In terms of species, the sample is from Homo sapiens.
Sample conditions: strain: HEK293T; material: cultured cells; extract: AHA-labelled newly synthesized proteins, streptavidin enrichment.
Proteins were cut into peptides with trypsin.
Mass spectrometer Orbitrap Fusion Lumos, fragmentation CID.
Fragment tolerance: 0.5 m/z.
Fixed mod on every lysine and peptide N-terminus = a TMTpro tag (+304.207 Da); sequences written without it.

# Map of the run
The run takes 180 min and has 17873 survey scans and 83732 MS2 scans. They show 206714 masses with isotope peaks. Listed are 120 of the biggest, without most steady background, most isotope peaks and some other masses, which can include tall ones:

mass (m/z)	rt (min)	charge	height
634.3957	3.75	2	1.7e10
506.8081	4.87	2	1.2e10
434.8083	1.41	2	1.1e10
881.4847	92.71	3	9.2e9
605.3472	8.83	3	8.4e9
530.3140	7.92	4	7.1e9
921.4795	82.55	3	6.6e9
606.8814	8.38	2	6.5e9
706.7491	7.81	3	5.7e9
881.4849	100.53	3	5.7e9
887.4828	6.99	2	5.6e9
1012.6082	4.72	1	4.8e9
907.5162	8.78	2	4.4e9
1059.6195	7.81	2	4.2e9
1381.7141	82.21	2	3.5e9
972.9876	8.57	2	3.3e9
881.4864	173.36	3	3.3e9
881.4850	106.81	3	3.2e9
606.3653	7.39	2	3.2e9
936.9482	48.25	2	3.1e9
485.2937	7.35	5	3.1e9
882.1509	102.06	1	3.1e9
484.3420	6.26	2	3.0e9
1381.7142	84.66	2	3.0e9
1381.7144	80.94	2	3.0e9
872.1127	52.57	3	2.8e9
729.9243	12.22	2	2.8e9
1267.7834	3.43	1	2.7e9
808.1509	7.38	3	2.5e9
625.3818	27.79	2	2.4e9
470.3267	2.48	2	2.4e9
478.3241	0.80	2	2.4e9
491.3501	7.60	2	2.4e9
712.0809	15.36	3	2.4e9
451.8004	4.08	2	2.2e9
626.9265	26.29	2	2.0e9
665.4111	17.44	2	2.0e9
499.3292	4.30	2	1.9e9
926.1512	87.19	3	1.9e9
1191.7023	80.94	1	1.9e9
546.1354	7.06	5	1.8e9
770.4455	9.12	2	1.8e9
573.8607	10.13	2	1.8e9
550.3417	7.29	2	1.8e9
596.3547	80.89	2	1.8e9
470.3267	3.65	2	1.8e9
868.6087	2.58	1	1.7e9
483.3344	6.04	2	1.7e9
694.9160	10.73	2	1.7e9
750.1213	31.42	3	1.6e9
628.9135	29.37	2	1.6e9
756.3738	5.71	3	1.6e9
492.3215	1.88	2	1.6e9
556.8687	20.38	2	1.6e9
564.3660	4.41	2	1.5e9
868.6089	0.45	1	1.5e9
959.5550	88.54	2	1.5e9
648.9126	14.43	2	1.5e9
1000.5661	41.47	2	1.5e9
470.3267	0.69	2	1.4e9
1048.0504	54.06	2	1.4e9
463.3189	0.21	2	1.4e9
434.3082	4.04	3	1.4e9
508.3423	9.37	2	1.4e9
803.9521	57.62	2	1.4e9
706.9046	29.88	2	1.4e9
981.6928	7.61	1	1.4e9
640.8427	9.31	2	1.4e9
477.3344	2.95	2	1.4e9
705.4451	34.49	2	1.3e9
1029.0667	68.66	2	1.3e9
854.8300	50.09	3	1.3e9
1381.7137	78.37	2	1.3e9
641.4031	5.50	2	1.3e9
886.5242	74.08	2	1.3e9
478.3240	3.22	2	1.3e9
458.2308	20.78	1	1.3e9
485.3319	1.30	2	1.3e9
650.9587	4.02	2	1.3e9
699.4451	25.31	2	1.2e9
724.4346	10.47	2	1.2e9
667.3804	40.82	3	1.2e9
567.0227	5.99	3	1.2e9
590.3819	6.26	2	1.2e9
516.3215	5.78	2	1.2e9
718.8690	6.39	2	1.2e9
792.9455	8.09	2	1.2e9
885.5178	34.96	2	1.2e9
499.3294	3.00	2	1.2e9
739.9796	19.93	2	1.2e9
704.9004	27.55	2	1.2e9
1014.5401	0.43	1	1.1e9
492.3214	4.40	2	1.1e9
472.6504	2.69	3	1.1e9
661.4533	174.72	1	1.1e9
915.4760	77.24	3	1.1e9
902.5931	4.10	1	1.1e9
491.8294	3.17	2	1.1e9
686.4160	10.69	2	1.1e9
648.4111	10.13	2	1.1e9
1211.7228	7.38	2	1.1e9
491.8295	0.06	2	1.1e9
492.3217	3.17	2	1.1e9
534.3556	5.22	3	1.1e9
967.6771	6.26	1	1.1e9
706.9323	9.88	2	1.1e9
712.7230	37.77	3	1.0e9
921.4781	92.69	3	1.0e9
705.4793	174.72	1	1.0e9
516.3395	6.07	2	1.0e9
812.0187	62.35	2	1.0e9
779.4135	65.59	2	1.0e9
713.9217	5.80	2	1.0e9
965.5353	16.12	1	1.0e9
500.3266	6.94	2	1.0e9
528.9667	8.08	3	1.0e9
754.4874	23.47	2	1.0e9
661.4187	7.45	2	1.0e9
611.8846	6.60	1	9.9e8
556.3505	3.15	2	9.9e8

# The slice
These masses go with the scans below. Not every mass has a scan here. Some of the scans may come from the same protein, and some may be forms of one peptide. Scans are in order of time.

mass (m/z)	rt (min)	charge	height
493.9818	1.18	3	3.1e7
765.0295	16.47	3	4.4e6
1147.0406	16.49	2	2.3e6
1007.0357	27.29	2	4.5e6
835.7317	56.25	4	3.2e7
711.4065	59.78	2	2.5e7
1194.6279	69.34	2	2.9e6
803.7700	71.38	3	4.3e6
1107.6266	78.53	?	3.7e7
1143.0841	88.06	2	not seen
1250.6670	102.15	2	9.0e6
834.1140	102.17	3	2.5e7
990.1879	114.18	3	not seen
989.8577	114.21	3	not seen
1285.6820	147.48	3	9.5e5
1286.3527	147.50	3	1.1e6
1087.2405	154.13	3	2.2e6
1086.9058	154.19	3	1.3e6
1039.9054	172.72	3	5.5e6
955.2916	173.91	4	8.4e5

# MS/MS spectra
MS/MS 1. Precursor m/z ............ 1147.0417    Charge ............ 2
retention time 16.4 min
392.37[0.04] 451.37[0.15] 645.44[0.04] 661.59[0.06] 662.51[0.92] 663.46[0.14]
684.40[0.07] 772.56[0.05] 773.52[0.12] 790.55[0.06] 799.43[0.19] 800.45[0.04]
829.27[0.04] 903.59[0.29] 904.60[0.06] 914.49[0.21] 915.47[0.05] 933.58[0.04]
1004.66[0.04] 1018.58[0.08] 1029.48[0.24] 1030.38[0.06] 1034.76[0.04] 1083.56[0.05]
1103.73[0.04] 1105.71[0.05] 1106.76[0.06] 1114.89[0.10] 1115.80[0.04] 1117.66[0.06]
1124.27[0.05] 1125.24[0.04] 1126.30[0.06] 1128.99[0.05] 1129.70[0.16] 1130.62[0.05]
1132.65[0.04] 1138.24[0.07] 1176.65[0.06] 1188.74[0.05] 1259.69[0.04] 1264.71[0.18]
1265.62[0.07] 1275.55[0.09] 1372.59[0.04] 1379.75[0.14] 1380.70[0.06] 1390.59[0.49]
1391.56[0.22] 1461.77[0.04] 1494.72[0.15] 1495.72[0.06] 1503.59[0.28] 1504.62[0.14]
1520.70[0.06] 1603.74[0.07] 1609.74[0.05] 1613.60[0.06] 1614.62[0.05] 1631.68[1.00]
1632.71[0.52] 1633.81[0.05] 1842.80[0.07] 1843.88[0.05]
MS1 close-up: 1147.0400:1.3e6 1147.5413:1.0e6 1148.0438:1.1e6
Ranked matches:
1) SYEDDDDMDLQPNK [almost certain]
From: Mini-chromosome maintenance complex-binding protein (MCMBP, Q9BTE3)
Matched peaks:
392.37[0.04](b1) 451.37[0.15](y1) 645.44[0.04](y3-NH3) 661.59[0.06](unknown) 662.51[0.92](y3) 663.46[0.14](y3 isotope)
684.40[0.07](b3) 772.56[0.05](y4-H2O) 773.52[0.12](y4-NH3) 790.55[0.06](y4) 799.43[0.19](b4) 800.45[0.04](b4 isotope)
829.27[0.04](unknown) 903.59[0.29](y5) 904.60[0.06](y5 isotope) 914.49[0.21](b5) 915.47[0.05](b5 isotope) 933.58[0.04](unknown)
1004.66[0.04](unknown) 1018.58[0.08](y6) 1029.48[0.24](b6) 1030.38[0.06](b6 isotope) 1034.76[0.04](unknown) 1083.56[0.05](unknown)
1103.73[0.04](unknown) 1105.71[0.05](unknown) 1106.76[0.06](unknown) 1114.89[0.10](unknown) 1115.80[0.04](unknown) 1117.66[0.06](unknown)
1124.27[0.05](unknown) 1125.24[0.04](unknown) 1126.30[0.06](unknown) 1128.99[0.05](unknown) 1129.70[0.16](unknown) 1130.62[0.05](unknown)
1132.65[0.04](y7-NH3) 1138.24[0.07](precursor-H2O(2+)) 1176.65[0.06](unknown) 1188.74[0.05](unknown) 1259.69[0.04](unknown) 1264.71[0.18](y8)
1265.62[0.07](y8 isotope) 1275.55[0.09](b8) 1372.59[0.04](b9-H2O) 1379.75[0.14](y9) 1380.70[0.06](y9 isotope) 1390.59[0.49](b9)
1391.56[0.22](b9 isotope) 1461.77[0.04](unknown) 1494.72[0.15](y10) 1495.72[0.06](y10 isotope) 1503.59[0.28](b10) 1504.62[0.14](b10 isotope)
1520.70[0.06](unknown) 1603.74[0.07](a11) 1609.74[0.05](y11) 1613.60[0.06](unknown) 1614.62[0.05](unknown) 1631.68[1.00](b11)
1632.71[0.52](b11 isotope) 1633.81[0.05](unknown) 1842.80[0.07](b13) 1843.88[0.05](b13 isotope)

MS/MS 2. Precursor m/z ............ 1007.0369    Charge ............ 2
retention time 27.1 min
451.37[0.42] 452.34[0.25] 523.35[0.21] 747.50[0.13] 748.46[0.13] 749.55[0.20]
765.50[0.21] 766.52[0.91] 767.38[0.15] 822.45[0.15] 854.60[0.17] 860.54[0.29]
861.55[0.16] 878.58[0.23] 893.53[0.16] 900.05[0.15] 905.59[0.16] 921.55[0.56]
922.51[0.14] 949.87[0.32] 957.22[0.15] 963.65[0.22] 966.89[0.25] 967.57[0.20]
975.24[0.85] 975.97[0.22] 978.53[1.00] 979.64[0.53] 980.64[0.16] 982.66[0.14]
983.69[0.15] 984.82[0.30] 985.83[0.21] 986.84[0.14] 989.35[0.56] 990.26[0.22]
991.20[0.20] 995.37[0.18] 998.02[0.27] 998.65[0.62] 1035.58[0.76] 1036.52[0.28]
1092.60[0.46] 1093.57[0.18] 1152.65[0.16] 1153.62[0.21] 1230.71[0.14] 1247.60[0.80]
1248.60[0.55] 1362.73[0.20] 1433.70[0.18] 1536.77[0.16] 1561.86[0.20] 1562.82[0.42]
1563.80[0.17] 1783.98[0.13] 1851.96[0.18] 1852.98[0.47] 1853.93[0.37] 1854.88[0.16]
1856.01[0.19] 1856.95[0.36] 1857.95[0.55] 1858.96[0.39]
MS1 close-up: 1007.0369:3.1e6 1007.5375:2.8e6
Ranked matches:
1) FAQNGVNPDWEK [almost certain]
From: Mini-chromosome maintenance complex-binding protein (MCMBP, Q9BTE3)
Matched peaks:
451.37[0.42](y1) 452.34[0.25](b1) 523.35[0.21](b2) 747.50[0.13](b4-H2O) 748.46[0.13](b4-NH3 or y3-H2O) 749.55[0.20](y3-NH3)
765.50[0.21](b4) 766.52[0.91](y3) 767.38[0.15](y3 isotope) 822.45[0.15](b5) 854.60[0.17](unknown) 860.54[0.29](unknown)
861.55[0.16](unknown) 878.58[0.23](unknown) 893.53[0.16](a6) 900.05[0.15](unknown) 905.59[0.16](unknown) 921.55[0.56](b6)
922.51[0.14](b6 isotope) 949.87[0.32](unknown) 957.22[0.15](unknown) 963.65[0.22](unknown) 966.89[0.25](unknown) 967.57[0.20](unknown)
975.24[0.85](unknown) 975.97[0.22](unknown) 978.53[1.00](y5) 979.64[0.53](y5 isotope) 980.64[0.16](unknown) 982.66[0.14](unknown)
983.69[0.15](unknown) 984.82[0.30](unknown) 985.83[0.21](unknown) 986.84[0.14](unknown) 989.35[0.56](unknown) 990.26[0.22](unknown)
991.20[0.20](unknown) 995.37[0.18](unknown) 998.02[0.27](precursor-H2O(2+)) 998.65[0.62](unknown) 1035.58[0.76](b7) 1036.52[0.28](b7 isotope)
1092.60[0.46](y6) 1093.57[0.18](y6 isotope) 1152.65[0.16](unknown) 1153.62[0.21](unknown) 1230.71[0.14](y8-H2O or b9-NH3) 1247.60[0.80](b9)
1248.60[0.55](unknown) 1362.73[0.20](y9) 1433.70[0.18](b10) 1536.77[0.16](unknown) 1561.86[0.20](y11) 1562.82[0.42](b11)
1563.80[0.17](b11 isotope) 1783.98[0.13](unknown) 1851.96[0.18](unknown) 1852.98[0.47](unknown) 1853.93[0.37](unknown) 1854.88[0.16](unknown)
1856.01[0.19](unknown) 1856.95[0.36](unknown) 1857.95[0.55](unknown) 1858.96[0.39](unknown)

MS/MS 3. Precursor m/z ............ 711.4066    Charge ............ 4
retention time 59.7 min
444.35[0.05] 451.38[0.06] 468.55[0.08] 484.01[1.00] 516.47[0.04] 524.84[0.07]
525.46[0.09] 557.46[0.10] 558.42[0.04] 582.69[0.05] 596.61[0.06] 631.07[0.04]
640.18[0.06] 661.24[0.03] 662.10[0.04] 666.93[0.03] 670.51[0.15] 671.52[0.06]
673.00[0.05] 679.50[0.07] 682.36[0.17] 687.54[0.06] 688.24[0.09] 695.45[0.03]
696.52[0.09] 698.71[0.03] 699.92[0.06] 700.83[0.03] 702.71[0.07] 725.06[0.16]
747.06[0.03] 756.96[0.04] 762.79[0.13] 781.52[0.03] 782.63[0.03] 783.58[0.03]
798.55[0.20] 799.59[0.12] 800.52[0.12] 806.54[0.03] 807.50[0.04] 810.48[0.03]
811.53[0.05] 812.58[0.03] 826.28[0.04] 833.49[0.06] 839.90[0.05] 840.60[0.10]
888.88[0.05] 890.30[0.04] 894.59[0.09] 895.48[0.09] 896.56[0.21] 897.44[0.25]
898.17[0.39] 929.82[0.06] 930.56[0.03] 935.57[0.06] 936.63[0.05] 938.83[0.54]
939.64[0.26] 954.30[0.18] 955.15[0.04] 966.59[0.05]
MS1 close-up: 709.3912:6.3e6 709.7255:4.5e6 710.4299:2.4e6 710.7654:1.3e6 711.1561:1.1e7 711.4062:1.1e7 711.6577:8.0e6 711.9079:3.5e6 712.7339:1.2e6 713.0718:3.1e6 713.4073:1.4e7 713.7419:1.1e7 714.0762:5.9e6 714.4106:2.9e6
Ranked matches:
1) KNDPQSITADDLHQLLVVAR selected as M+1 [highly likely]
From: Mini-chromosome maintenance complex-binding protein (MCMBP, Q9BTE3)
Matched peaks:
444.35[0.05](y4) 451.38[0.06](unknown) 468.55[0.08](y8(2+)) 484.01[1.00](b3(2+)) 516.47[0.04](unknown) 524.84[0.07](unknown)
525.46[0.09](unknown) 557.46[0.10](y5) 558.42[0.04](y5 isotope) 582.69[0.05](unknown) 596.61[0.06](unknown) 631.07[0.04](unknown)
640.18[0.06](unknown) 661.24[0.03](unknown) 662.10[0.04](unknown) 666.93[0.03](unknown) 670.51[0.15](y6) 671.52[0.06](y6 isotope)
673.00[0.05](unknown) 679.50[0.07](unknown) 682.36[0.17](b13(3+)) 687.54[0.06](unknown) 688.24[0.09](unknown) 695.45[0.03](unknown)
696.52[0.09](b7(2+) or y19-H2O(3+)) 698.71[0.03](unknown) 699.92[0.06](unknown) 700.83[0.03](unknown) 702.71[0.07](unknown) 725.06[0.16](b14(3+))
747.06[0.03](unknown) 756.96[0.04](unknown) 762.79[0.13](b15(3+)) 781.52[0.03](unknown) 782.63[0.03](unknown) 783.58[0.03](unknown)
798.55[0.20](y7) 799.59[0.12](y7 isotope) 800.52[0.12](b16(3+)) 806.54[0.03](unknown) 807.50[0.04](unknown) 810.48[0.03](unknown)
811.53[0.05](unknown) 812.58[0.03](unknown) 826.28[0.04](unknown) 833.49[0.06](unknown) 839.90[0.05](unknown) 840.60[0.10](unknown)
888.88[0.05](unknown) 890.30[0.04](unknown) 894.59[0.09](unknown) 895.48[0.09](unknown) 896.56[0.21](unknown) 897.44[0.25](b11(2+))
898.17[0.39](unknown) 929.82[0.06](unknown) 930.56[0.03](unknown) 935.57[0.06](y8) 936.63[0.05](unknown) 938.83[0.54](y17(2+))
939.64[0.26](unknown) 954.30[0.18](b12(2+)) 955.15[0.04](unknown) 966.59[0.05](b3)

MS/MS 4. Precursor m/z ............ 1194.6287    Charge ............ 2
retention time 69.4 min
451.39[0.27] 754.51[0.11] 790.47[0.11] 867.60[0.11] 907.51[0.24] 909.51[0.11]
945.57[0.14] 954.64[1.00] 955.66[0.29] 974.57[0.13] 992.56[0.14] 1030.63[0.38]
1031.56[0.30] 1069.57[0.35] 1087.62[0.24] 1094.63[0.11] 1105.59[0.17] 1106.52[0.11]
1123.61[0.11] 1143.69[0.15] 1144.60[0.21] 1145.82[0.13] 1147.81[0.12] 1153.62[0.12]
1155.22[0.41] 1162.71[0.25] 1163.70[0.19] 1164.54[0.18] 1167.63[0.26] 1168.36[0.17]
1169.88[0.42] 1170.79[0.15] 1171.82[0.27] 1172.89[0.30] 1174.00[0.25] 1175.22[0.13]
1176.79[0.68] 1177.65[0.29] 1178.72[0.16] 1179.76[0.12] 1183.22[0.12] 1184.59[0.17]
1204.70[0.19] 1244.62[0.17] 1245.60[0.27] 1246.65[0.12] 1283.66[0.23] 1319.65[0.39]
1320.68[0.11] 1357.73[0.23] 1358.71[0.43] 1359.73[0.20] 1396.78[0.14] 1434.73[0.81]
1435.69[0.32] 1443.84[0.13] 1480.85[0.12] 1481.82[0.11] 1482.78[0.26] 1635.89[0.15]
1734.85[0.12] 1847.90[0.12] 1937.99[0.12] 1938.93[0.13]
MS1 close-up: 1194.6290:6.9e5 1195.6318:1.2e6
Ranked matches:
1) VQEETTLVDDPFQMK [almost certain]
From: Splicing factor C9orf78 (C9orf78, Q9NZ63)
Matched peaks:
451.39[0.27](y1) 754.51[0.11](unknown) 790.47[0.11](b4) 867.60[0.11](unknown) 907.51[0.24](unknown) 909.51[0.11](unknown)
945.57[0.14](unknown) 954.64[1.00](y5) 955.66[0.29](y5 isotope) 974.57[0.13](b6-H2O) 992.56[0.14](b6) 1030.63[0.38](unknown)
1031.56[0.30](unknown) 1069.57[0.35](y6) 1087.62[0.24](b7-H2O) 1094.63[0.11](unknown) 1105.59[0.17](b7) 1106.52[0.11](b7 isotope)
1123.61[0.11](unknown) 1143.69[0.15](unknown) 1144.60[0.21](unknown) 1145.82[0.13](unknown) 1147.81[0.12](unknown) 1153.62[0.12](unknown)
1155.22[0.41](unknown) 1162.71[0.25](unknown) 1163.70[0.19](unknown) 1164.54[0.18](unknown) 1167.63[0.26](unknown) 1168.36[0.17](unknown)
1169.88[0.42](unknown) 1170.79[0.15](unknown) 1171.82[0.27](unknown) 1172.89[0.30](unknown) 1174.00[0.25](unknown) 1175.22[0.13](unknown)
1176.79[0.68](unknown) 1177.65[0.29](unknown) 1178.72[0.16](unknown) 1179.76[0.12](unknown) 1183.22[0.12](unknown) 1184.59[0.17](y7)
1204.70[0.19](b8) 1244.62[0.17](unknown) 1245.60[0.27](unknown) 1246.65[0.12](unknown) 1283.66[0.23](y8) 1319.65[0.39](b9)
1320.68[0.11](b9 isotope) 1357.73[0.23](unknown) 1358.71[0.43](unknown) 1359.73[0.20](unknown) 1396.78[0.14](y9) 1434.73[0.81](b10)
1435.69[0.32](b10 isotope) 1443.84[0.13](unknown) 1480.85[0.12](unknown) 1481.82[0.11](unknown) 1482.78[0.26](unknown) 1635.89[0.15](unknown)
1734.85[0.12](unknown) 1847.90[0.12](unknown) 1937.99[0.12](b14) 1938.93[0.13](b14 isotope)

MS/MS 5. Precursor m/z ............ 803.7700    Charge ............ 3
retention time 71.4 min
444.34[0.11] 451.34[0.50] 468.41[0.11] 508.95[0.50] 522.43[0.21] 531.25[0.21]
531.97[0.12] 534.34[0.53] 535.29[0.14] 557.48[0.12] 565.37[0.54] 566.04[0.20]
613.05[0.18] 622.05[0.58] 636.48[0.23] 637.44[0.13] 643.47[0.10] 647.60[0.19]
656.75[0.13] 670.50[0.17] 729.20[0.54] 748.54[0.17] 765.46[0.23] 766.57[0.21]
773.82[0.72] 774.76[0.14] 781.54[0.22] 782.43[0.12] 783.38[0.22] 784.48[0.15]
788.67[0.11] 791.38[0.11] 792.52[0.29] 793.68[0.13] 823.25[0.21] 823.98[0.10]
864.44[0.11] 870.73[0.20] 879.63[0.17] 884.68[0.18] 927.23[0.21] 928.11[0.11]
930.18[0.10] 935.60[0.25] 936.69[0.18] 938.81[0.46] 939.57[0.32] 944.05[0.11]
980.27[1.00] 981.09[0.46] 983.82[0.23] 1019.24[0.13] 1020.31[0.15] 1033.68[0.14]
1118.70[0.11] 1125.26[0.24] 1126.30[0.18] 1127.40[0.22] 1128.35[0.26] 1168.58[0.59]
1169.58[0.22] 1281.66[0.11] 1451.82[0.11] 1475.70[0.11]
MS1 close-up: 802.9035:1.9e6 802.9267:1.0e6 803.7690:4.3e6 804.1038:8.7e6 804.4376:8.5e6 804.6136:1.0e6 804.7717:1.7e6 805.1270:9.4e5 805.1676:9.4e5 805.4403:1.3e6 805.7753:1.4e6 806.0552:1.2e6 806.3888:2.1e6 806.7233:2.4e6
Ranked matches:
1) DLTLDQAYSYAVENAK [more likely than not]
From: Tryptophan--tRNA ligase, cytoplasmic (WARS1, P23381), if the peptide is right
Matched peaks:
444.34[0.11](unknown) 451.34[0.50](y1) 468.41[0.11](y6(2+)) 508.95[0.50](unknown) 522.43[0.21](y2) 531.25[0.21](unknown)
531.97[0.12](unknown) 534.34[0.53](unknown) 535.29[0.14](unknown) 557.48[0.12](unknown) 565.37[0.54](unknown) 566.04[0.20](unknown)
613.05[0.18](b8(2+)) 622.05[0.58](unknown) 636.48[0.23](y3) 637.44[0.13](unknown) 643.47[0.10](unknown) 647.60[0.19](b9-H2O(2+))
656.75[0.13](unknown) 670.50[0.17](unknown) 729.20[0.54](b10-H2O(2+)) 748.54[0.17](unknown) 765.46[0.23](y4) 766.57[0.21](unknown)
773.82[0.72](b11(2+)) 774.76[0.14](unknown) 781.54[0.22](unknown) 782.43[0.12](unknown) 783.38[0.22](unknown) 784.48[0.15](unknown)
788.67[0.11](unknown) 791.38[0.11](unknown) 792.52[0.29](unknown) 793.68[0.13](unknown) 823.25[0.21](b12(2+) or y12-H2O(2+)) 823.98[0.10](unknown)
864.44[0.11](y5) 870.73[0.20](unknown) 879.63[0.17](unknown) 884.68[0.18](unknown) 927.23[0.21](unknown) 928.11[0.11](unknown)
930.18[0.10](y14-H2O(2+)) 935.60[0.25](y6) 936.69[0.18](y6 isotope) 938.81[0.46](y14(2+)) 939.57[0.32](unknown) 944.05[0.11](unknown)
980.27[1.00](b15(2+)) 981.09[0.46](unknown) 983.82[0.23](unknown) 1019.24[0.13](unknown) 1020.31[0.15](unknown) 1033.68[0.14](unknown)
1118.70[0.11](unknown) 1125.26[0.24](unknown) 1126.30[0.18](unknown) 1127.40[0.22](unknown) 1128.35[0.26](unknown) 1168.58[0.59](unknown)
1169.58[0.22](unknown) 1281.66[0.11](unknown) 1451.82[0.11](unknown) 1475.70[0.11](unknown)

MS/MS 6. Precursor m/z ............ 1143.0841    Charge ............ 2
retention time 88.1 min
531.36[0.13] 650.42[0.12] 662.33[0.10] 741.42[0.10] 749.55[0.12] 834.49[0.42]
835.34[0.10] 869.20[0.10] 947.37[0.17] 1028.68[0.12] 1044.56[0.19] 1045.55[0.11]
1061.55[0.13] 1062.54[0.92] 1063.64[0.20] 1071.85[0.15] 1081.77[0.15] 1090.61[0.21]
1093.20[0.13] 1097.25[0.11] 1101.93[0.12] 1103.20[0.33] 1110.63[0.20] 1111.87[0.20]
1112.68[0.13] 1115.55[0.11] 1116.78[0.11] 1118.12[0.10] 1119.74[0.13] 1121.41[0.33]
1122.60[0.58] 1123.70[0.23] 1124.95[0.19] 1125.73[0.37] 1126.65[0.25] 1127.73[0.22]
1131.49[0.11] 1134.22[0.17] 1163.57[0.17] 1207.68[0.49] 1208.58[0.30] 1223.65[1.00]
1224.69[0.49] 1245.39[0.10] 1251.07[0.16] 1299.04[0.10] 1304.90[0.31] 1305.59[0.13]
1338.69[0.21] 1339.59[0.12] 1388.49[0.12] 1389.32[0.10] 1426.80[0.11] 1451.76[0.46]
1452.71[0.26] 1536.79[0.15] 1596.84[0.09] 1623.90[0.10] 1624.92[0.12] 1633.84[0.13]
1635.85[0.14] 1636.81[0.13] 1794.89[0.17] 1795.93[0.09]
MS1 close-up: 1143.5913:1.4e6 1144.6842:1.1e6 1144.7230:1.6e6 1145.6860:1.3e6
Ranked matches:
1) SVGNGDIDTPFEVSQFLR [almost certain]
From: Translin-associated protein X (TSNAX, Q99598)
Matched peaks:
531.36[0.13](unknown) 650.42[0.12](y5) 662.33[0.10](b4) 741.42[0.10](unknown) 749.55[0.12](y6) 834.49[0.42](b6)
835.34[0.10](b6 isotope) 869.20[0.10](unknown) 947.37[0.17](b7 or y17(2+)) 1028.68[0.12](unknown) 1044.56[0.19](b8-H2O) 1045.55[0.11](unknown)
1061.55[0.13](unknown) 1062.54[0.92](b8) 1063.64[0.20](b8 isotope) 1071.85[0.15](unknown) 1081.77[0.15](unknown) 1090.61[0.21](unknown)
1093.20[0.13](unknown) 1097.25[0.11](unknown) 1101.93[0.12](unknown) 1103.20[0.33](unknown) 1110.63[0.20](unknown) 1111.87[0.20](unknown)
1112.68[0.13](unknown) 1115.55[0.11](unknown) 1116.78[0.11](unknown) 1118.12[0.10](unknown) 1119.74[0.13](unknown) 1121.41[0.33](unknown)
1122.60[0.58](y9) 1123.70[0.23](y9 isotope) 1124.95[0.19](unknown) 1125.73[0.37](unknown) 1126.65[0.25](unknown) 1127.73[0.22](unknown)
1131.49[0.11](unknown) 1134.22[0.17](precursor-H2O(2+)) 1163.57[0.17](b9) 1207.68[0.49](unknown) 1208.58[0.30](unknown) 1223.65[1.00](y10)
1224.69[0.49](y10 isotope) 1245.39[0.10](unknown) 1251.07[0.16](unknown) 1299.04[0.10](unknown) 1304.90[0.31](unknown) 1305.59[0.13](unknown)
1338.69[0.21](y11) 1339.59[0.12](y11 isotope) 1388.49[0.12](unknown) 1389.32[0.10](unknown) 1426.80[0.11](unknown) 1451.76[0.46](y12)
1452.71[0.26](y12 isotope) 1536.79[0.15](b12) 1596.84[0.09](unknown) 1623.90[0.10](y14) 1624.92[0.12](y14 isotope) 1633.84[0.13](unknown)
1635.85[0.14](b13) 1636.81[0.13](b13 isotope) 1794.89[0.17](y16) 1795.93[0.09](y16 isotope)

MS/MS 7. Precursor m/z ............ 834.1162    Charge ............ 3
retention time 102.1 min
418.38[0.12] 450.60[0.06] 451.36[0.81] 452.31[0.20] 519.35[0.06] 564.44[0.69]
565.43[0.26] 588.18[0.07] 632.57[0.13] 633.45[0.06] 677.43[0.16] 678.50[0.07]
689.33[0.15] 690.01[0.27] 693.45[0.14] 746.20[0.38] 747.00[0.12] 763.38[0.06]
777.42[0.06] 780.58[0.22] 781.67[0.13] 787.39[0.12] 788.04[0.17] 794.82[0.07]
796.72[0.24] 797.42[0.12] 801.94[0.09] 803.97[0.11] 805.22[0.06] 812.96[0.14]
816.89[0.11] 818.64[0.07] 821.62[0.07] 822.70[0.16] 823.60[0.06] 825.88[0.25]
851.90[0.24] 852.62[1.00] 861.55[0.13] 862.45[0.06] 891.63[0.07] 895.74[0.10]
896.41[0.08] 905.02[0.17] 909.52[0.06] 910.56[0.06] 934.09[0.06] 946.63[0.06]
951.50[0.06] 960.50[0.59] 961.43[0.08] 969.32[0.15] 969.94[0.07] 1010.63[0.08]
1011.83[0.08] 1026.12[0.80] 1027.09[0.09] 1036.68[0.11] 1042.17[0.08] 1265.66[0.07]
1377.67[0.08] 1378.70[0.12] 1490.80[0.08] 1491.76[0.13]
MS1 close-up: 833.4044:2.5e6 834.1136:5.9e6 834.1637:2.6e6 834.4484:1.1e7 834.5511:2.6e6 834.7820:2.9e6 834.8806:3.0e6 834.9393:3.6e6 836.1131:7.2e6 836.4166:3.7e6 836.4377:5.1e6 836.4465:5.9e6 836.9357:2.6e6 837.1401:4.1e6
Ranked matches:
1) ITSAPDMEDILTESEIK [almost certain]
From: Translin-associated protein X (TSNAX, Q99598)
Matched peaks:
418.38[0.12](b1) 450.60[0.06](unknown) 451.36[0.81](y1) 452.31[0.20](y1 isotope) 519.35[0.06](b2) 564.44[0.69](y2)
565.43[0.26](y2 isotope) 588.18[0.07](unknown) 632.57[0.13](unknown) 633.45[0.06](unknown) 677.43[0.16](b4) 678.50[0.07](b4 isotope)
689.33[0.15](b10(2+)) 690.01[0.27](unknown) 693.45[0.14](y3) 746.20[0.38](b11(2+)) 747.00[0.12](unknown) 763.38[0.06](unknown)
777.42[0.06](unknown) 780.58[0.22](y4) 781.67[0.13](y4 isotope) 787.39[0.12](b12-H2O(2+)) 788.04[0.17](unknown) 794.82[0.07](unknown)
796.72[0.24](b12(2+)) 797.42[0.12](y11-H2O(2+)) 801.94[0.09](unknown) 803.97[0.11](unknown) 805.22[0.06](unknown) 812.96[0.14](unknown)
816.89[0.11](unknown) 818.64[0.07](unknown) 821.62[0.07](unknown) 822.70[0.16](unknown) 823.60[0.06](unknown) 825.88[0.25](unknown)
851.90[0.24](b13-H2O(2+)) 852.62[1.00](unknown) 861.55[0.13](unknown) 862.45[0.06](unknown) 891.63[0.07](y5-H2O) 895.74[0.10](b14-H2O(2+))
896.41[0.08](unknown) 905.02[0.17](unknown) 909.52[0.06](y5) 910.56[0.06](unknown) 934.09[0.06](unknown) 946.63[0.06](unknown)
951.50[0.06](unknown) 960.50[0.59](unknown) 961.43[0.08](unknown) 969.32[0.15](b15(2+)) 969.94[0.07](unknown) 1010.63[0.08](y6)
1011.83[0.08](unknown) 1026.12[0.80](unknown) 1027.09[0.09](unknown) 1036.68[0.11](unknown) 1042.17[0.08](y16(2+)) 1265.66[0.07](unknown)
1377.67[0.08](b10) 1378.70[0.12](unknown) 1490.80[0.08](b11) 1491.76[0.13](unknown)

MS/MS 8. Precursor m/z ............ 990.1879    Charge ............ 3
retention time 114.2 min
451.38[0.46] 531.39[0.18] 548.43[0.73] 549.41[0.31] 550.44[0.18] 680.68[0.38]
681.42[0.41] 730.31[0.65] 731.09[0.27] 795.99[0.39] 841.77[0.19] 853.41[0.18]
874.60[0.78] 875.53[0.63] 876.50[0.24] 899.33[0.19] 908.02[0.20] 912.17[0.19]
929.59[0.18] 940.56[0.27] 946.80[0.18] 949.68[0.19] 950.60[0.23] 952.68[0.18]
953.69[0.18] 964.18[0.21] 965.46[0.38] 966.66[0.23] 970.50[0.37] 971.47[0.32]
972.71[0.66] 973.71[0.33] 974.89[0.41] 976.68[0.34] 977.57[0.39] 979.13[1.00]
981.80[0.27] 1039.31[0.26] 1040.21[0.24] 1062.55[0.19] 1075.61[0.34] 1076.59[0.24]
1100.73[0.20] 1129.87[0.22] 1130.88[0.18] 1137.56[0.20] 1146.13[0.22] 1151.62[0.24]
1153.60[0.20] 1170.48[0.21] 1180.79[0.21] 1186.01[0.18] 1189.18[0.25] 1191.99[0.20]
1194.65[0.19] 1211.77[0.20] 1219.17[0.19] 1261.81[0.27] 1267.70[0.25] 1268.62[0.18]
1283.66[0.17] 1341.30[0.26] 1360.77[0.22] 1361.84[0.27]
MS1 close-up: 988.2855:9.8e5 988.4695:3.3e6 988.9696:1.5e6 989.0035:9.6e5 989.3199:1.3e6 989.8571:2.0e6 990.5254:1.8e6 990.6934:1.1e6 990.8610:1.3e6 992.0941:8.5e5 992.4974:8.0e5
Ranked matches:
1) WQ[Deamidated]DLEVGQVVMLNYNPDNPK [about even]
2) WQDLEVGQ[Deamidated]VVMLNYNPDNPK [less likely]
3) WQDLEVGQVVMLNYNPDNPK selected as M+1 [less likely]
A deamidated peptide is hard to tell from a heavier isotope of the unmodified one.
From: E3 ubiquitin-protein ligase UHRF1 (UHRF1, Q96T88), if the peptide is right
Matched peaks (top candidate):
451.38[0.46](y1) 531.39[0.18](y2-NH3) 548.43[0.73](y2) 549.41[0.31](y2 isotope) 550.44[0.18](unknown) 680.68[0.38](unknown)
681.42[0.41](unknown) 730.31[0.65](b10(2+)) 731.09[0.27](unknown) 795.99[0.39](b11(2+)) 841.77[0.19](unknown) 853.41[0.18](unknown)
874.60[0.78](y5) 875.53[0.63](unknown) 876.50[0.24](unknown) 899.33[0.19](unknown) 908.02[0.20](unknown) 912.17[0.19](unknown)
929.59[0.18](unknown) 940.56[0.27](unknown) 946.80[0.18](unknown) 949.68[0.19](unknown) 950.60[0.23](unknown) 952.68[0.18](unknown)
953.69[0.18](unknown) 964.18[0.21](unknown) 965.46[0.38](unknown) 966.66[0.23](unknown) 970.50[0.37](unknown) 971.47[0.32](unknown)
972.71[0.66](unknown) 973.71[0.33](unknown) 974.89[0.41](unknown) 976.68[0.34](unknown) 977.57[0.39](b5) 979.13[1.00](unknown)
981.80[0.27](unknown) 1039.31[0.26](b15-H2O(2+)) 1040.21[0.24](unknown) 1062.55[0.19](unknown) 1075.61[0.34](unknown) 1076.59[0.24](unknown)
1100.73[0.20](unknown) 1129.87[0.22](unknown) 1130.88[0.18](unknown) 1137.56[0.20](unknown) 1146.13[0.22](unknown) 1151.62[0.24](y7)
1153.60[0.20](unknown) 1170.48[0.21](unknown) 1180.79[0.21](unknown) 1186.01[0.18](unknown) 1189.18[0.25](unknown) 1191.99[0.20](unknown)
1194.65[0.19](unknown) 1211.77[0.20](unknown) 1219.17[0.19](unknown) 1261.81[0.27](b8) 1267.70[0.25](unknown) 1268.62[0.18](unknown)
1283.66[0.17](unknown) 1341.30[0.26](unknown) 1360.77[0.22](b9) 1361.84[0.27](unknown)

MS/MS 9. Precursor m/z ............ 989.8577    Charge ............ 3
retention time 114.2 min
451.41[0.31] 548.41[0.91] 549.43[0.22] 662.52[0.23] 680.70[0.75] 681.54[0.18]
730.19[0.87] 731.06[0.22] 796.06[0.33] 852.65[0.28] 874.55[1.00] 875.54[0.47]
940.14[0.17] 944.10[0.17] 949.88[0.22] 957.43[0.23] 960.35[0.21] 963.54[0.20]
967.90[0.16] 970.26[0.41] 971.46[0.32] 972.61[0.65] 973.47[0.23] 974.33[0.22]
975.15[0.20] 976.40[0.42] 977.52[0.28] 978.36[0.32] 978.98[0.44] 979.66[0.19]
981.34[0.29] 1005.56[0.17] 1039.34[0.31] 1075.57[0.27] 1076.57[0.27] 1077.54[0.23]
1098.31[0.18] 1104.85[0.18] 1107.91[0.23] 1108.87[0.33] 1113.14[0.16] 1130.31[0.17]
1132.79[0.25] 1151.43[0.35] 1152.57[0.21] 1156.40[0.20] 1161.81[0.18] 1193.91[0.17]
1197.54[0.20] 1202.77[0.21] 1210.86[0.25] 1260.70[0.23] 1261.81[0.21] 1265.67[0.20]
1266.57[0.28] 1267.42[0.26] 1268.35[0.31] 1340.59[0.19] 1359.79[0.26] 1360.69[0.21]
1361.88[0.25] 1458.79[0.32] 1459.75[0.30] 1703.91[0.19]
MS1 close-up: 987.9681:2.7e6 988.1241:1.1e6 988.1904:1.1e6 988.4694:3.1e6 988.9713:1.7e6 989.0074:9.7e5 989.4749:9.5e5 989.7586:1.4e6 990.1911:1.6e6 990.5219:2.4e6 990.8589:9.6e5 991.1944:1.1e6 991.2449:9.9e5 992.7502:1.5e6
Ranked matches:
1) WQDLEVGQVVMLNYNPDNPK [almost certain]
From: E3 ubiquitin-protein ligase UHRF1 (UHRF1, Q96T88)
Matched peaks:
451.41[0.31](y1) 548.41[0.91](y2) 549.43[0.22](y2 isotope) 662.52[0.23](y3) 680.70[0.75](unknown) 681.54[0.18](unknown)
730.19[0.87](b10(2+)) 731.06[0.22](unknown) 796.06[0.33](unknown) 852.65[0.28](unknown) 874.55[1.00](y5) 875.54[0.47](y5 isotope)
940.14[0.17](unknown) 944.10[0.17](unknown) 949.88[0.22](unknown) 957.43[0.23](unknown) 960.35[0.21](unknown) 963.54[0.20](unknown)
967.90[0.16](unknown) 970.26[0.41](unknown) 971.46[0.32](unknown) 972.61[0.65](unknown) 973.47[0.23](unknown) 974.33[0.22](unknown)
975.15[0.20](unknown) 976.40[0.42](b5) 977.52[0.28](b5 isotope) 978.36[0.32](unknown) 978.98[0.44](unknown) 979.66[0.19](unknown)
981.34[0.29](unknown) 1005.56[0.17](unknown) 1039.34[0.31](unknown) 1075.57[0.27](b6) 1076.57[0.27](unknown) 1077.54[0.23](unknown)
1098.31[0.18](unknown) 1104.85[0.18](unknown) 1107.91[0.23](unknown) 1108.87[0.33](unknown) 1113.14[0.16](unknown) 1130.31[0.17](unknown)
1132.79[0.25](b7) 1151.43[0.35](y7) 1152.57[0.21](y7 isotope) 1156.40[0.20](unknown) 1161.81[0.18](unknown) 1193.91[0.17](unknown)
1197.54[0.20](unknown) 1202.77[0.21](unknown) 1210.86[0.25](b18(2+)) 1260.70[0.23](b8) 1261.81[0.21](b8 isotope) 1265.67[0.20](y8)
1266.57[0.28](unknown) 1267.42[0.26](unknown) 1268.35[0.31](unknown) 1340.59[0.19](unknown) 1359.79[0.26](b9) 1360.69[0.21](b9 isotope)
1361.88[0.25](unknown) 1458.79[0.32](b10) 1459.75[0.30](b10 isotope) 1703.91[0.19](unknown)

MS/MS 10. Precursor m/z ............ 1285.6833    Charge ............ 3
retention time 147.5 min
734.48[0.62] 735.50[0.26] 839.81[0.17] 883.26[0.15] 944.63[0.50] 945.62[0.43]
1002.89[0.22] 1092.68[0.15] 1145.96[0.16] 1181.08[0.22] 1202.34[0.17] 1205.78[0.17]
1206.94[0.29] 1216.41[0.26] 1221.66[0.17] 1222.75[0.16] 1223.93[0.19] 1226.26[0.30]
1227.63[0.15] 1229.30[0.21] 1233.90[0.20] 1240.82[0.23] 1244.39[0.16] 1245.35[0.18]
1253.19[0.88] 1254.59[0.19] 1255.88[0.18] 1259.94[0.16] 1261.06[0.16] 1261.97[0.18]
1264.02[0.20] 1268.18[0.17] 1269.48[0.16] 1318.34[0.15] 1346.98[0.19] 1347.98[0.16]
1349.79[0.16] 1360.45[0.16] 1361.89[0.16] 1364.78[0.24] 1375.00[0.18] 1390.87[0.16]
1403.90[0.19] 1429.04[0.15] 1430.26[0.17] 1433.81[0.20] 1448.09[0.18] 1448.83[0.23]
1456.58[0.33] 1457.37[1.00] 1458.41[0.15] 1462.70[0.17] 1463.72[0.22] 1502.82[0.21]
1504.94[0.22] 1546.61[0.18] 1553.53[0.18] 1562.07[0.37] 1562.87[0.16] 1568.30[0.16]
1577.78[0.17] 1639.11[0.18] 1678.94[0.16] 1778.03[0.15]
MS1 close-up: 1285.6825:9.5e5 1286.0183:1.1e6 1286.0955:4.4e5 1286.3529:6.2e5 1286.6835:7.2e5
Ranked matches:
1) LETEASTGQQLNSLNLSSPFDLNFPLPGEK [highly likely]
From: Mini-chromosome maintenance complex-binding protein (MCMBP, Q9BTE3)
Matched peaks:
734.48[0.62](y4) 735.50[0.26](y4 isotope) 839.81[0.17](unknown) 883.26[0.15](y13(2+)) 944.63[0.50](y6) 945.62[0.43](unknown)
1002.89[0.22](b16(2+)) 1092.68[0.15](unknown) 1145.96[0.16](unknown) 1181.08[0.22](unknown) 1202.34[0.17](unknown) 1205.78[0.17](y8)
1206.94[0.29](unknown) 1216.41[0.26](unknown) 1221.66[0.17](b9) 1222.75[0.16](b9 isotope) 1223.93[0.19](unknown) 1226.26[0.30](unknown)
1227.63[0.15](unknown) 1229.30[0.21](unknown) 1233.90[0.20](unknown) 1240.82[0.23](unknown) 1244.39[0.16](unknown) 1245.35[0.18](unknown)
1253.19[0.88](y20(2+)) 1254.59[0.19](unknown) 1255.88[0.18](unknown) 1259.94[0.16](unknown) 1261.06[0.16](unknown) 1261.97[0.18](unknown)
1264.02[0.20](unknown) 1268.18[0.17](unknown) 1269.48[0.16](b21(2+)) 1318.34[0.15](unknown) 1346.98[0.19](unknown) 1347.98[0.16](unknown)
1349.79[0.16](b10) 1360.45[0.16](unknown) 1361.89[0.16](unknown) 1364.78[0.24](unknown) 1375.00[0.18](unknown) 1390.87[0.16](unknown)
1403.90[0.19](unknown) 1429.04[0.15](unknown) 1430.26[0.17](unknown) 1433.81[0.20](y10) 1448.09[0.18](unknown) 1448.83[0.23](unknown)
1456.58[0.33](b24(2+)) 1457.37[1.00](unknown) 1458.41[0.15](unknown) 1462.70[0.17](b11) 1463.72[0.22](unknown) 1502.82[0.21](unknown)
1504.94[0.22](unknown) 1546.61[0.18](unknown) 1553.53[0.18](unknown) 1562.07[0.37](unknown) 1562.87[0.16](unknown) 1568.30[0.16](unknown)
1577.78[0.17](unknown) 1639.11[0.18](unknown) 1678.94[0.16](unknown) 1778.03[0.15](unknown)

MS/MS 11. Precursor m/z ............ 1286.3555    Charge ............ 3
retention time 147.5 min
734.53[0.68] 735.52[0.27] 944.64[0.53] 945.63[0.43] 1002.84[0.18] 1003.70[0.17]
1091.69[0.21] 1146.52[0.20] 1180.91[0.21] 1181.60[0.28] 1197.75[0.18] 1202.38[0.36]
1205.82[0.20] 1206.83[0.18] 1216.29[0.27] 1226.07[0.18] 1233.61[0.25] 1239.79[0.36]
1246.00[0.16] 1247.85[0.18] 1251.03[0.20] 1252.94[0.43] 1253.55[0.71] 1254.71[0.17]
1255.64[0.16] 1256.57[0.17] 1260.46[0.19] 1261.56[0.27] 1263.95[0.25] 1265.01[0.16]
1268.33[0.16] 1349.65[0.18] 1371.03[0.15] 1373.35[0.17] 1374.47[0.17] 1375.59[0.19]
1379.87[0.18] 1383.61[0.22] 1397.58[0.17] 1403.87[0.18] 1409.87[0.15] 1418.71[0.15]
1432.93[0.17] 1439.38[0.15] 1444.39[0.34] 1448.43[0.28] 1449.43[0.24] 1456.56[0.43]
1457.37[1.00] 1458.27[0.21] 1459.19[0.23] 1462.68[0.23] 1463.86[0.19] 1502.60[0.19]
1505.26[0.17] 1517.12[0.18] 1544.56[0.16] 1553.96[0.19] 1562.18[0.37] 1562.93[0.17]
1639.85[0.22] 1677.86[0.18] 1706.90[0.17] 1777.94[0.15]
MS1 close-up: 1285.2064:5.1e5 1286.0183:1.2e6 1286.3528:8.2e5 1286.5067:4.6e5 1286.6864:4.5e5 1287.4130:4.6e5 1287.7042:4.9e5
Ranked matches:
1) LETEASTGQQLNSLNLSSPFDLNFPLPGEK selected as M+2 [about even]
2) LETEASTGQQLN[Deamidated]SLNLSSPFDLNFPLPGEK selected as M+1 [less likely]
3) LETEASTGQQLNSLN[Deamidated]LSSPFDLNFPLPGEK selected as M+1 [less likely]
A deamidated peptide is hard to tell from a heavier isotope of the unmodified one.
From: Mini-chromosome maintenance complex-binding protein (MCMBP, Q9BTE3), if the peptide is right
Matched peaks (top candidate):
734.53[0.68](y4) 735.52[0.27](y4 isotope) 944.64[0.53](y6) 945.63[0.43](unknown) 1002.84[0.18](b16(2+)) 1003.70[0.17](unknown)
1091.69[0.21](y7) 1146.52[0.20](unknown) 1180.91[0.21](unknown) 1181.60[0.28](unknown) 1197.75[0.18](unknown) 1202.38[0.36](unknown)
1205.82[0.20](y8) 1206.83[0.18](y8 isotope) 1216.29[0.27](unknown) 1226.07[0.18](unknown) 1233.61[0.25](unknown) 1239.79[0.36](unknown)
1246.00[0.16](unknown) 1247.85[0.18](unknown) 1251.03[0.20](unknown) 1252.94[0.43](unknown) 1253.55[0.71](y20(2+)) 1254.71[0.17](unknown)
1255.64[0.16](unknown) 1256.57[0.17](unknown) 1260.46[0.19](unknown) 1261.56[0.27](unknown) 1263.95[0.25](unknown) 1265.01[0.16](unknown)
1268.33[0.16](unknown) 1349.65[0.18](b10) 1371.03[0.15](unknown) 1373.35[0.17](unknown) 1374.47[0.17](unknown) 1375.59[0.19](unknown)
1379.87[0.18](unknown) 1383.61[0.22](unknown) 1397.58[0.17](unknown) 1403.87[0.18](unknown) 1409.87[0.15](unknown) 1418.71[0.15](unknown)
1432.93[0.17](unknown) 1439.38[0.15](unknown) 1444.39[0.34](unknown) 1448.43[0.28](unknown) 1449.43[0.24](unknown) 1456.56[0.43](b24(2+))
1457.37[1.00](unknown) 1458.27[0.21](unknown) 1459.19[0.23](unknown) 1462.68[0.23](b11) 1463.86[0.19](b11 isotope) 1502.60[0.19](unknown)
1505.26[0.17](unknown) 1517.12[0.18](unknown) 1544.56[0.16](unknown) 1553.96[0.19](unknown) 1562.18[0.37](unknown) 1562.93[0.17](unknown)
1639.85[0.22](unknown) 1677.86[0.18](y12) 1706.90[0.17](unknown) 1777.94[0.15](unknown)

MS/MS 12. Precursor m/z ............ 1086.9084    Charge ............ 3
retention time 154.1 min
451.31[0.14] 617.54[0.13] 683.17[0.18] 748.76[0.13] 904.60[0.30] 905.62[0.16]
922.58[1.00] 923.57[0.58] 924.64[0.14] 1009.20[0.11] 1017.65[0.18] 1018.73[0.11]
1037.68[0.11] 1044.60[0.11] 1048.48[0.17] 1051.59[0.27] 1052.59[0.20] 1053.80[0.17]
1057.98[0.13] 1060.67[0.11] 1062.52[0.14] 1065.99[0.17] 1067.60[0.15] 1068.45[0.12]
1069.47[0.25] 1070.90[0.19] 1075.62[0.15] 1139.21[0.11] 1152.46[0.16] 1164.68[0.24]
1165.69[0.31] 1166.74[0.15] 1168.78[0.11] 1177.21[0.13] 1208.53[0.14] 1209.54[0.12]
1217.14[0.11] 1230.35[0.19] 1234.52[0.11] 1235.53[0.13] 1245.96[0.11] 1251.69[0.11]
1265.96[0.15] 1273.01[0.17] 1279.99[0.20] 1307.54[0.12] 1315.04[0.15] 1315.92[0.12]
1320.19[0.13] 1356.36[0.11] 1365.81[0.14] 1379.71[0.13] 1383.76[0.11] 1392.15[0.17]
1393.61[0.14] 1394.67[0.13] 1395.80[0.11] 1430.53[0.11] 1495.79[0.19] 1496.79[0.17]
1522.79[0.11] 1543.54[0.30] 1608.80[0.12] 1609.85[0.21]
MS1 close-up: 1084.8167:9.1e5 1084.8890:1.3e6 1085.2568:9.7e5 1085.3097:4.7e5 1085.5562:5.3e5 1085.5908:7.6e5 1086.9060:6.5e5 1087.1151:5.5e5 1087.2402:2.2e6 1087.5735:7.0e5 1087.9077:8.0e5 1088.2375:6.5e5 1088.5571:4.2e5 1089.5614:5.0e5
Ranked matches:
1) VQSGLDLFSMLLEQNDLEPGHTELLR [highly likely]
From: FAS-associated death domain protein (FADD, Q13158)
Matched peaks:
451.31[0.14](unknown) 617.54[0.13](unknown) 683.17[0.18](unknown) 748.76[0.13](unknown) 904.60[0.30](b6) 905.62[0.16](b6 isotope)
922.58[1.00](y8) 923.57[0.58](y8 isotope) 924.64[0.14](unknown) 1009.20[0.11](unknown) 1017.65[0.18](b7) 1018.73[0.11](b7 isotope)
1037.68[0.11](unknown) 1044.60[0.11](unknown) 1048.48[0.17](y18(2+) or b16(2+)) 1051.59[0.27](y9) 1052.59[0.20](y9 isotope) 1053.80[0.17](unknown)
1057.98[0.13](unknown) 1060.67[0.11](unknown) 1062.52[0.14](unknown) 1065.99[0.17](unknown) 1067.60[0.15](unknown) 1068.45[0.12](unknown)
1069.47[0.25](unknown) 1070.90[0.19](unknown) 1075.62[0.15](unknown) 1139.21[0.11](unknown) 1152.46[0.16](unknown) 1164.68[0.24](y10 or b8)
1165.69[0.31](unknown) 1166.74[0.15](unknown) 1168.78[0.11](unknown) 1177.21[0.13](unknown) 1208.53[0.14](unknown) 1209.54[0.12](unknown)
1217.14[0.11](unknown) 1230.35[0.19](unknown) 1234.52[0.11](unknown) 1235.53[0.13](y21(2+)) 1245.96[0.11](unknown) 1251.69[0.11](b9)
1265.96[0.15](unknown) 1273.01[0.17](unknown) 1279.99[0.20](unknown) 1307.54[0.12](unknown) 1315.04[0.15](b21(2+)) 1315.92[0.12](unknown)
1320.19[0.13](unknown) 1356.36[0.11](b22-H2O(2+)) 1365.81[0.14](unknown) 1379.71[0.13](unknown) 1383.76[0.11](unknown) 1392.15[0.17](unknown)
1393.61[0.14](y12) 1394.67[0.13](y12 isotope) 1395.80[0.11](unknown) 1430.53[0.11](unknown) 1495.79[0.19](b11) 1496.79[0.17](b11 isotope)
1522.79[0.11](unknown) 1543.54[0.30](unknown) 1608.80[0.12](unknown) 1609.85[0.21](unknown)

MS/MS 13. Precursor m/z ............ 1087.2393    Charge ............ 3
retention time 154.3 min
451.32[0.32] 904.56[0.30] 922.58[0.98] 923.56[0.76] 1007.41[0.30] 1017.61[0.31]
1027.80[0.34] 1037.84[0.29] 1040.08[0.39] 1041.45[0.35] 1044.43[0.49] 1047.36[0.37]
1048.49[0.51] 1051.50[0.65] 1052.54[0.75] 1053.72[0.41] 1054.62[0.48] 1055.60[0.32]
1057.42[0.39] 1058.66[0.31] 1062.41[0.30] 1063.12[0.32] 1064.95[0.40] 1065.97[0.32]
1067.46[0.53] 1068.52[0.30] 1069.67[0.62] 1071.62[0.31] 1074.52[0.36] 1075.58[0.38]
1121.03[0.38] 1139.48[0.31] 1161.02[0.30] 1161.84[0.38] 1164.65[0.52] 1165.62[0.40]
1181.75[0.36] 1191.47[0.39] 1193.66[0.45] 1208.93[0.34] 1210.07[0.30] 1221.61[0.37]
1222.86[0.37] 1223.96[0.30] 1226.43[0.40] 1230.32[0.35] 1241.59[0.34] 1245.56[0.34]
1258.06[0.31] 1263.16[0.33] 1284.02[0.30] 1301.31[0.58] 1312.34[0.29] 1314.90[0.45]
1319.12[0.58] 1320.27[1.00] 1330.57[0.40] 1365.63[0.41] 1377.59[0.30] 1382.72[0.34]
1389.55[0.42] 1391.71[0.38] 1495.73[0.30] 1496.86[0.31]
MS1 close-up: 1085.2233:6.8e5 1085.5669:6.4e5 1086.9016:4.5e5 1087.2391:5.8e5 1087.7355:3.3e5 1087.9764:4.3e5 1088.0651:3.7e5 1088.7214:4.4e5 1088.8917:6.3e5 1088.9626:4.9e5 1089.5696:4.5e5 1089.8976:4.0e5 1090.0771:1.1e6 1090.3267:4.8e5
Ranked matches:
1) VQSGLDLFSMLLEQNDLEPGHTELLR selected as M+1 [about even]
2) VQSGLDLFSMLLEQN[Deamidated]DLEPGHTELLR [less likely]
A deamidated peptide is hard to tell from a heavier isotope of the unmodified one.
From: FAS-associated death domain protein (FADD, Q13158), if the peptide is right
Matched peaks (top candidate):
451.32[0.32](unknown) 904.56[0.30](b6) 922.58[0.98](y8) 923.56[0.76](unknown) 1007.41[0.30](unknown) 1017.61[0.31](b7)
1027.80[0.34](unknown) 1037.84[0.29](unknown) 1040.08[0.39](unknown) 1041.45[0.35](unknown) 1044.43[0.49](unknown) 1047.36[0.37](unknown)
1048.49[0.51](y18(2+) or b16(2+)) 1051.50[0.65](y9) 1052.54[0.75](unknown) 1053.72[0.41](unknown) 1054.62[0.48](unknown) 1055.60[0.32](unknown)
1057.42[0.39](unknown) 1058.66[0.31](unknown) 1062.41[0.30](unknown) 1063.12[0.32](unknown) 1064.95[0.40](unknown) 1065.97[0.32](unknown)
1067.46[0.53](unknown) 1068.52[0.30](unknown) 1069.67[0.62](unknown) 1071.62[0.31](unknown) 1074.52[0.36](unknown) 1075.58[0.38](unknown)
1121.03[0.38](unknown) 1139.48[0.31](unknown) 1161.02[0.30](b18-NH3(2+)) 1161.84[0.38](unknown) 1164.65[0.52](y10 or b8) 1165.62[0.40](unknown)
1181.75[0.36](unknown) 1191.47[0.39](unknown) 1193.66[0.45](unknown) 1208.93[0.34](unknown) 1210.07[0.30](unknown) 1221.61[0.37](unknown)
1222.86[0.37](unknown) 1223.96[0.30](unknown) 1226.43[0.40](unknown) 1230.32[0.35](unknown) 1241.59[0.34](unknown) 1245.56[0.34](unknown)
1258.06[0.31](unknown) 1263.16[0.33](unknown) 1284.02[0.30](y22-NH3(2+)) 1301.31[0.58](unknown) 1312.34[0.29](unknown) 1314.90[0.45](b21(2+))
1319.12[0.58](unknown) 1320.27[1.00](unknown) 1330.57[0.40](unknown) 1365.63[0.41](unknown) 1377.59[0.30](unknown) 1382.72[0.34](b10)
1389.55[0.42](unknown) 1391.71[0.38](unknown) 1495.73[0.30](b11) 1496.86[0.31](b11 isotope)

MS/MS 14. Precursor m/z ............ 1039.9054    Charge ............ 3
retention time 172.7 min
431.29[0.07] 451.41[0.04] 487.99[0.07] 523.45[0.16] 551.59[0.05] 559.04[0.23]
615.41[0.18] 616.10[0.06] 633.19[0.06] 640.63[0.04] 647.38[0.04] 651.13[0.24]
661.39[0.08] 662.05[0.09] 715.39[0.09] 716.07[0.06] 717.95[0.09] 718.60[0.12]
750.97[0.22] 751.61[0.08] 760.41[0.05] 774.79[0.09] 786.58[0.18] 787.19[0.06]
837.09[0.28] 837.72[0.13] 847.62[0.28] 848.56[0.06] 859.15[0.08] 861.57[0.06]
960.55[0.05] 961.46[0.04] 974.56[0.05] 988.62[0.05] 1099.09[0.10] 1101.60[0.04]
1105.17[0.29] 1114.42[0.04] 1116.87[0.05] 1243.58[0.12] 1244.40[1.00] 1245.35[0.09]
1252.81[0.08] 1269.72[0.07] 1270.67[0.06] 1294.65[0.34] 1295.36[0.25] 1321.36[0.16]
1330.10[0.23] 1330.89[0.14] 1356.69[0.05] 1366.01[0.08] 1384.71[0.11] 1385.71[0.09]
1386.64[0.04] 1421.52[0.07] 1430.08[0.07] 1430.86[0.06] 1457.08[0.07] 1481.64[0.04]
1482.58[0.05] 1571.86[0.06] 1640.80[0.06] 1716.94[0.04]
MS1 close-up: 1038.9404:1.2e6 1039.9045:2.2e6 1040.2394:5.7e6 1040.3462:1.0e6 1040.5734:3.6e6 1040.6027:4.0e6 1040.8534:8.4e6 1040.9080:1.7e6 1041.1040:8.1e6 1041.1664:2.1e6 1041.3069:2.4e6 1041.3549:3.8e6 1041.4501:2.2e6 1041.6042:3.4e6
Ranked matches:
1) VNDILELYGILSVDPVLSILNNDER [highly likely]
From: Mini-chromosome maintenance complex-binding protein (MCMBP, Q9BTE3)
Matched peaks:
431.29[0.07](unknown) 451.41[0.04](unknown) 487.99[0.07](unknown) 523.45[0.16](unknown) 551.59[0.05](unknown) 559.04[0.23](unknown)
615.41[0.18](b3-H2O) 616.10[0.06](unknown) 633.19[0.06](unknown) 640.63[0.04](unknown) 647.38[0.04](y5) 651.13[0.24](unknown)
661.39[0.08](b9(2+)) 662.05[0.09](unknown) 715.39[0.09](unknown) 716.07[0.06](unknown) 717.95[0.09](b10(2+)) 718.60[0.12](unknown)
750.97[0.22](unknown) 751.61[0.08](unknown) 760.41[0.05](y6) 774.79[0.09](unknown) 786.58[0.18](unknown) 787.19[0.06](unknown)
837.09[0.28](unknown) 837.72[0.13](unknown) 847.62[0.28](unknown) 848.56[0.06](unknown) 859.15[0.08](unknown) 861.57[0.06](unknown)
960.55[0.05](y8) 961.46[0.04](y8 isotope) 974.56[0.05](unknown) 988.62[0.05](b6) 1099.09[0.10](unknown) 1101.60[0.04](b7)
1105.17[0.29](unknown) 1114.42[0.04](unknown) 1116.87[0.05](unknown) 1243.58[0.12](y22(2+)) 1244.40[1.00](unknown) 1245.35[0.09](unknown)
1252.81[0.08](unknown) 1269.72[0.07](y11) 1270.67[0.06](y11 isotope) 1294.65[0.34](unknown) 1295.36[0.25](unknown) 1321.36[0.16](unknown)
1330.10[0.23](unknown) 1330.89[0.14](unknown) 1356.69[0.05](unknown) 1366.01[0.08](unknown) 1384.71[0.11](y12) 1385.71[0.09](y12 isotope)
1386.64[0.04](unknown) 1421.52[0.07](unknown) 1430.08[0.07](unknown) 1430.86[0.06](unknown) 1457.08[0.07](unknown) 1481.64[0.04](unknown)
1482.58[0.05](unknown) 1571.86[0.06](unknown) 1640.80[0.06](unknown) 1716.94[0.04](b13-NH3)

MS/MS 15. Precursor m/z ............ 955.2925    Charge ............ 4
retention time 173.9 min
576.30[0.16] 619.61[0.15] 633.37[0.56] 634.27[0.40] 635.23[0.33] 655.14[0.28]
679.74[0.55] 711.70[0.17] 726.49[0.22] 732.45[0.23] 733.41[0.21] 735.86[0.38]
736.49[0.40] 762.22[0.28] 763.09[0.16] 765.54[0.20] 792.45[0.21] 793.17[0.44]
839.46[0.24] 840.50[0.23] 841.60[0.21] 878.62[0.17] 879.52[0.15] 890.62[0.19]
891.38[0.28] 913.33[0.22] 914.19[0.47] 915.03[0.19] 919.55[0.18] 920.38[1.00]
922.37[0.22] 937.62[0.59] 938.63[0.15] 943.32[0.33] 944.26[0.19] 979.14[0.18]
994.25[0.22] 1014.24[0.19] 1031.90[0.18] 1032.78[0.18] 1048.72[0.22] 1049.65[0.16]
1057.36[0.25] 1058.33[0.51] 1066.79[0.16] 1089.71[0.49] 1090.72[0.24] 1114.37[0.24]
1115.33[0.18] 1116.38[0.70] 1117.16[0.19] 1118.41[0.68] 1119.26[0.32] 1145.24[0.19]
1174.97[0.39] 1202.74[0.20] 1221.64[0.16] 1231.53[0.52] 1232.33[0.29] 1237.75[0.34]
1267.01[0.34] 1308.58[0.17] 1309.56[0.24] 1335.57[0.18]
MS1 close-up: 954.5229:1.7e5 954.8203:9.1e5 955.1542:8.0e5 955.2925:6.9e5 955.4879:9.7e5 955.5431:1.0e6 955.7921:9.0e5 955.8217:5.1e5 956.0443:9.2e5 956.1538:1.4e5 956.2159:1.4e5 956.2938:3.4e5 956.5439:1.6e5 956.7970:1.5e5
Ranked matches:
1) AELLGFLTHALLGDSLAAEYLILHLISTVYTR [highly likely]
From: Mini-chromosome maintenance complex-binding protein (MCMBP, Q9BTE3)
Matched peaks:
576.30[0.16](unknown) 619.61[0.15](unknown) 633.37[0.56](unknown) 634.27[0.40](unknown) 635.23[0.33](unknown) 655.14[0.28](unknown)
679.74[0.55](b10(2+)) 711.70[0.17](unknown) 726.49[0.22](y6) 732.45[0.23](unknown) 733.41[0.21](unknown) 735.86[0.38](b11(2+))
736.49[0.40](unknown) 762.22[0.28](unknown) 763.09[0.16](unknown) 765.54[0.20](unknown) 792.45[0.21](b12(2+)) 793.17[0.44](unknown)
839.46[0.24](y7) 840.50[0.23](unknown) 841.60[0.21](unknown) 878.62[0.17](b14(2+)) 879.52[0.15](unknown) 890.62[0.19](unknown)
891.38[0.28](unknown) 913.33[0.22](unknown) 914.19[0.47](unknown) 915.03[0.19](unknown) 919.55[0.18](unknown) 920.38[1.00](unknown)
922.37[0.22](unknown) 937.62[0.59](unknown) 938.63[0.15](unknown) 943.32[0.33](unknown) 944.26[0.19](unknown) 979.14[0.18](unknown)
994.25[0.22](unknown) 1014.24[0.19](b17(2+)) 1031.90[0.18](b26(3+) or y18(2+)) 1032.78[0.18](unknown) 1048.72[0.22](b7) 1049.65[0.16](unknown)
1057.36[0.25](unknown) 1058.33[0.51](unknown) 1066.79[0.16](unknown) 1089.71[0.49](y9 or y19(2+)) 1090.72[0.24](unknown) 1114.37[0.24](b19(2+))
1115.33[0.18](unknown) 1116.38[0.70](unknown) 1117.16[0.19](unknown) 1118.41[0.68](y20(2+)) 1119.26[0.32](unknown) 1145.24[0.19](unknown)
1174.97[0.39](y21(2+)) 1202.74[0.20](y10) 1221.64[0.16](unknown) 1231.53[0.52](y22(2+)) 1232.33[0.29](unknown) 1237.75[0.34](unknown)
1267.01[0.34](y23(2+)) 1308.58[0.17](b22(2+)) 1309.56[0.24](unknown) 1335.57[0.18](y24(2+))

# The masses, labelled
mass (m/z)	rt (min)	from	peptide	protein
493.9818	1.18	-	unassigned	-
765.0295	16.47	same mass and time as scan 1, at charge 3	SYEDDDDMDLQPNK	MCMBP
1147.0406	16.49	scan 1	SYEDDDDMDLQPNK	MCMBP
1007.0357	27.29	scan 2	FAQNGVNPDWEK	MCMBP
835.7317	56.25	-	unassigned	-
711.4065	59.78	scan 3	KNDPQSITADDLHQLLVVAR selected as M+1	MCMBP
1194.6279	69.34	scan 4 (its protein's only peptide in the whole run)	VQEETTLVDDPFQMK	C9orf78 (rests on one peptide)
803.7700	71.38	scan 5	DLTLDQAYSYAVENAK (uncertain)	WARS1, if the peptide is right
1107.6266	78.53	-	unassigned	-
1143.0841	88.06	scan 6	SVGNGDIDTPFEVSQFLR	TSNAX
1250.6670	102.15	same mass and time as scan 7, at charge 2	ITSAPDMEDILTESEIK	TSNAX
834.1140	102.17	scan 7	ITSAPDMEDILTESEIK	TSNAX
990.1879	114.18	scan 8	WQ[Deamidated]DLEVGQVVMLNYNPDNPK (uncertain)	UHRF1, if the peptide is right
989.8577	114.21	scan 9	WQDLEVGQVVMLNYNPDNPK	UHRF1
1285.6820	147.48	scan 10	LETEASTGQQLNSLNLSSPFDLNFPLPGEK	MCMBP
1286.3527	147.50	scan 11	LETEASTGQQLNSLNLSSPFDLNFPLPGEK selected as M+2 (only a guess)	MCMBP, if the peptide is right
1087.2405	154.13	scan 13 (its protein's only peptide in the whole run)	VQSGLDLFSMLLEQNDLEPGHTELLR selected as M+1 (uncertain)	FADD, if the peptide is right (rests on one peptide)
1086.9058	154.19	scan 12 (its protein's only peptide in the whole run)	VQSGLDLFSMLLEQNDLEPGHTELLR	FADD (rests on one peptide)
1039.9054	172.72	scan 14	VNDILELYGILSVDPVLSILNNDER	MCMBP
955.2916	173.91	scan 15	AELLGFLTHALLGDSLAAEYLILHLISTVYTR	MCMBP

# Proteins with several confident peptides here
- Scans 1, 2, 3, 10, 14 and 15: 6 peptides of Mini-chromosome maintenance complex-binding protein (MCMBP, Q9BTE3). These scans cover residues 19-30, 167-180, 206-235, 252-276, 349-380 and 582-601 of its 642 residues. Scan 11 may belong here too.
- Scans 6 and 7: 2 peptides of Translin-associated protein X (TSNAX, Q99598). These scans cover residues 77-93 and 205-222 of its 290 residues.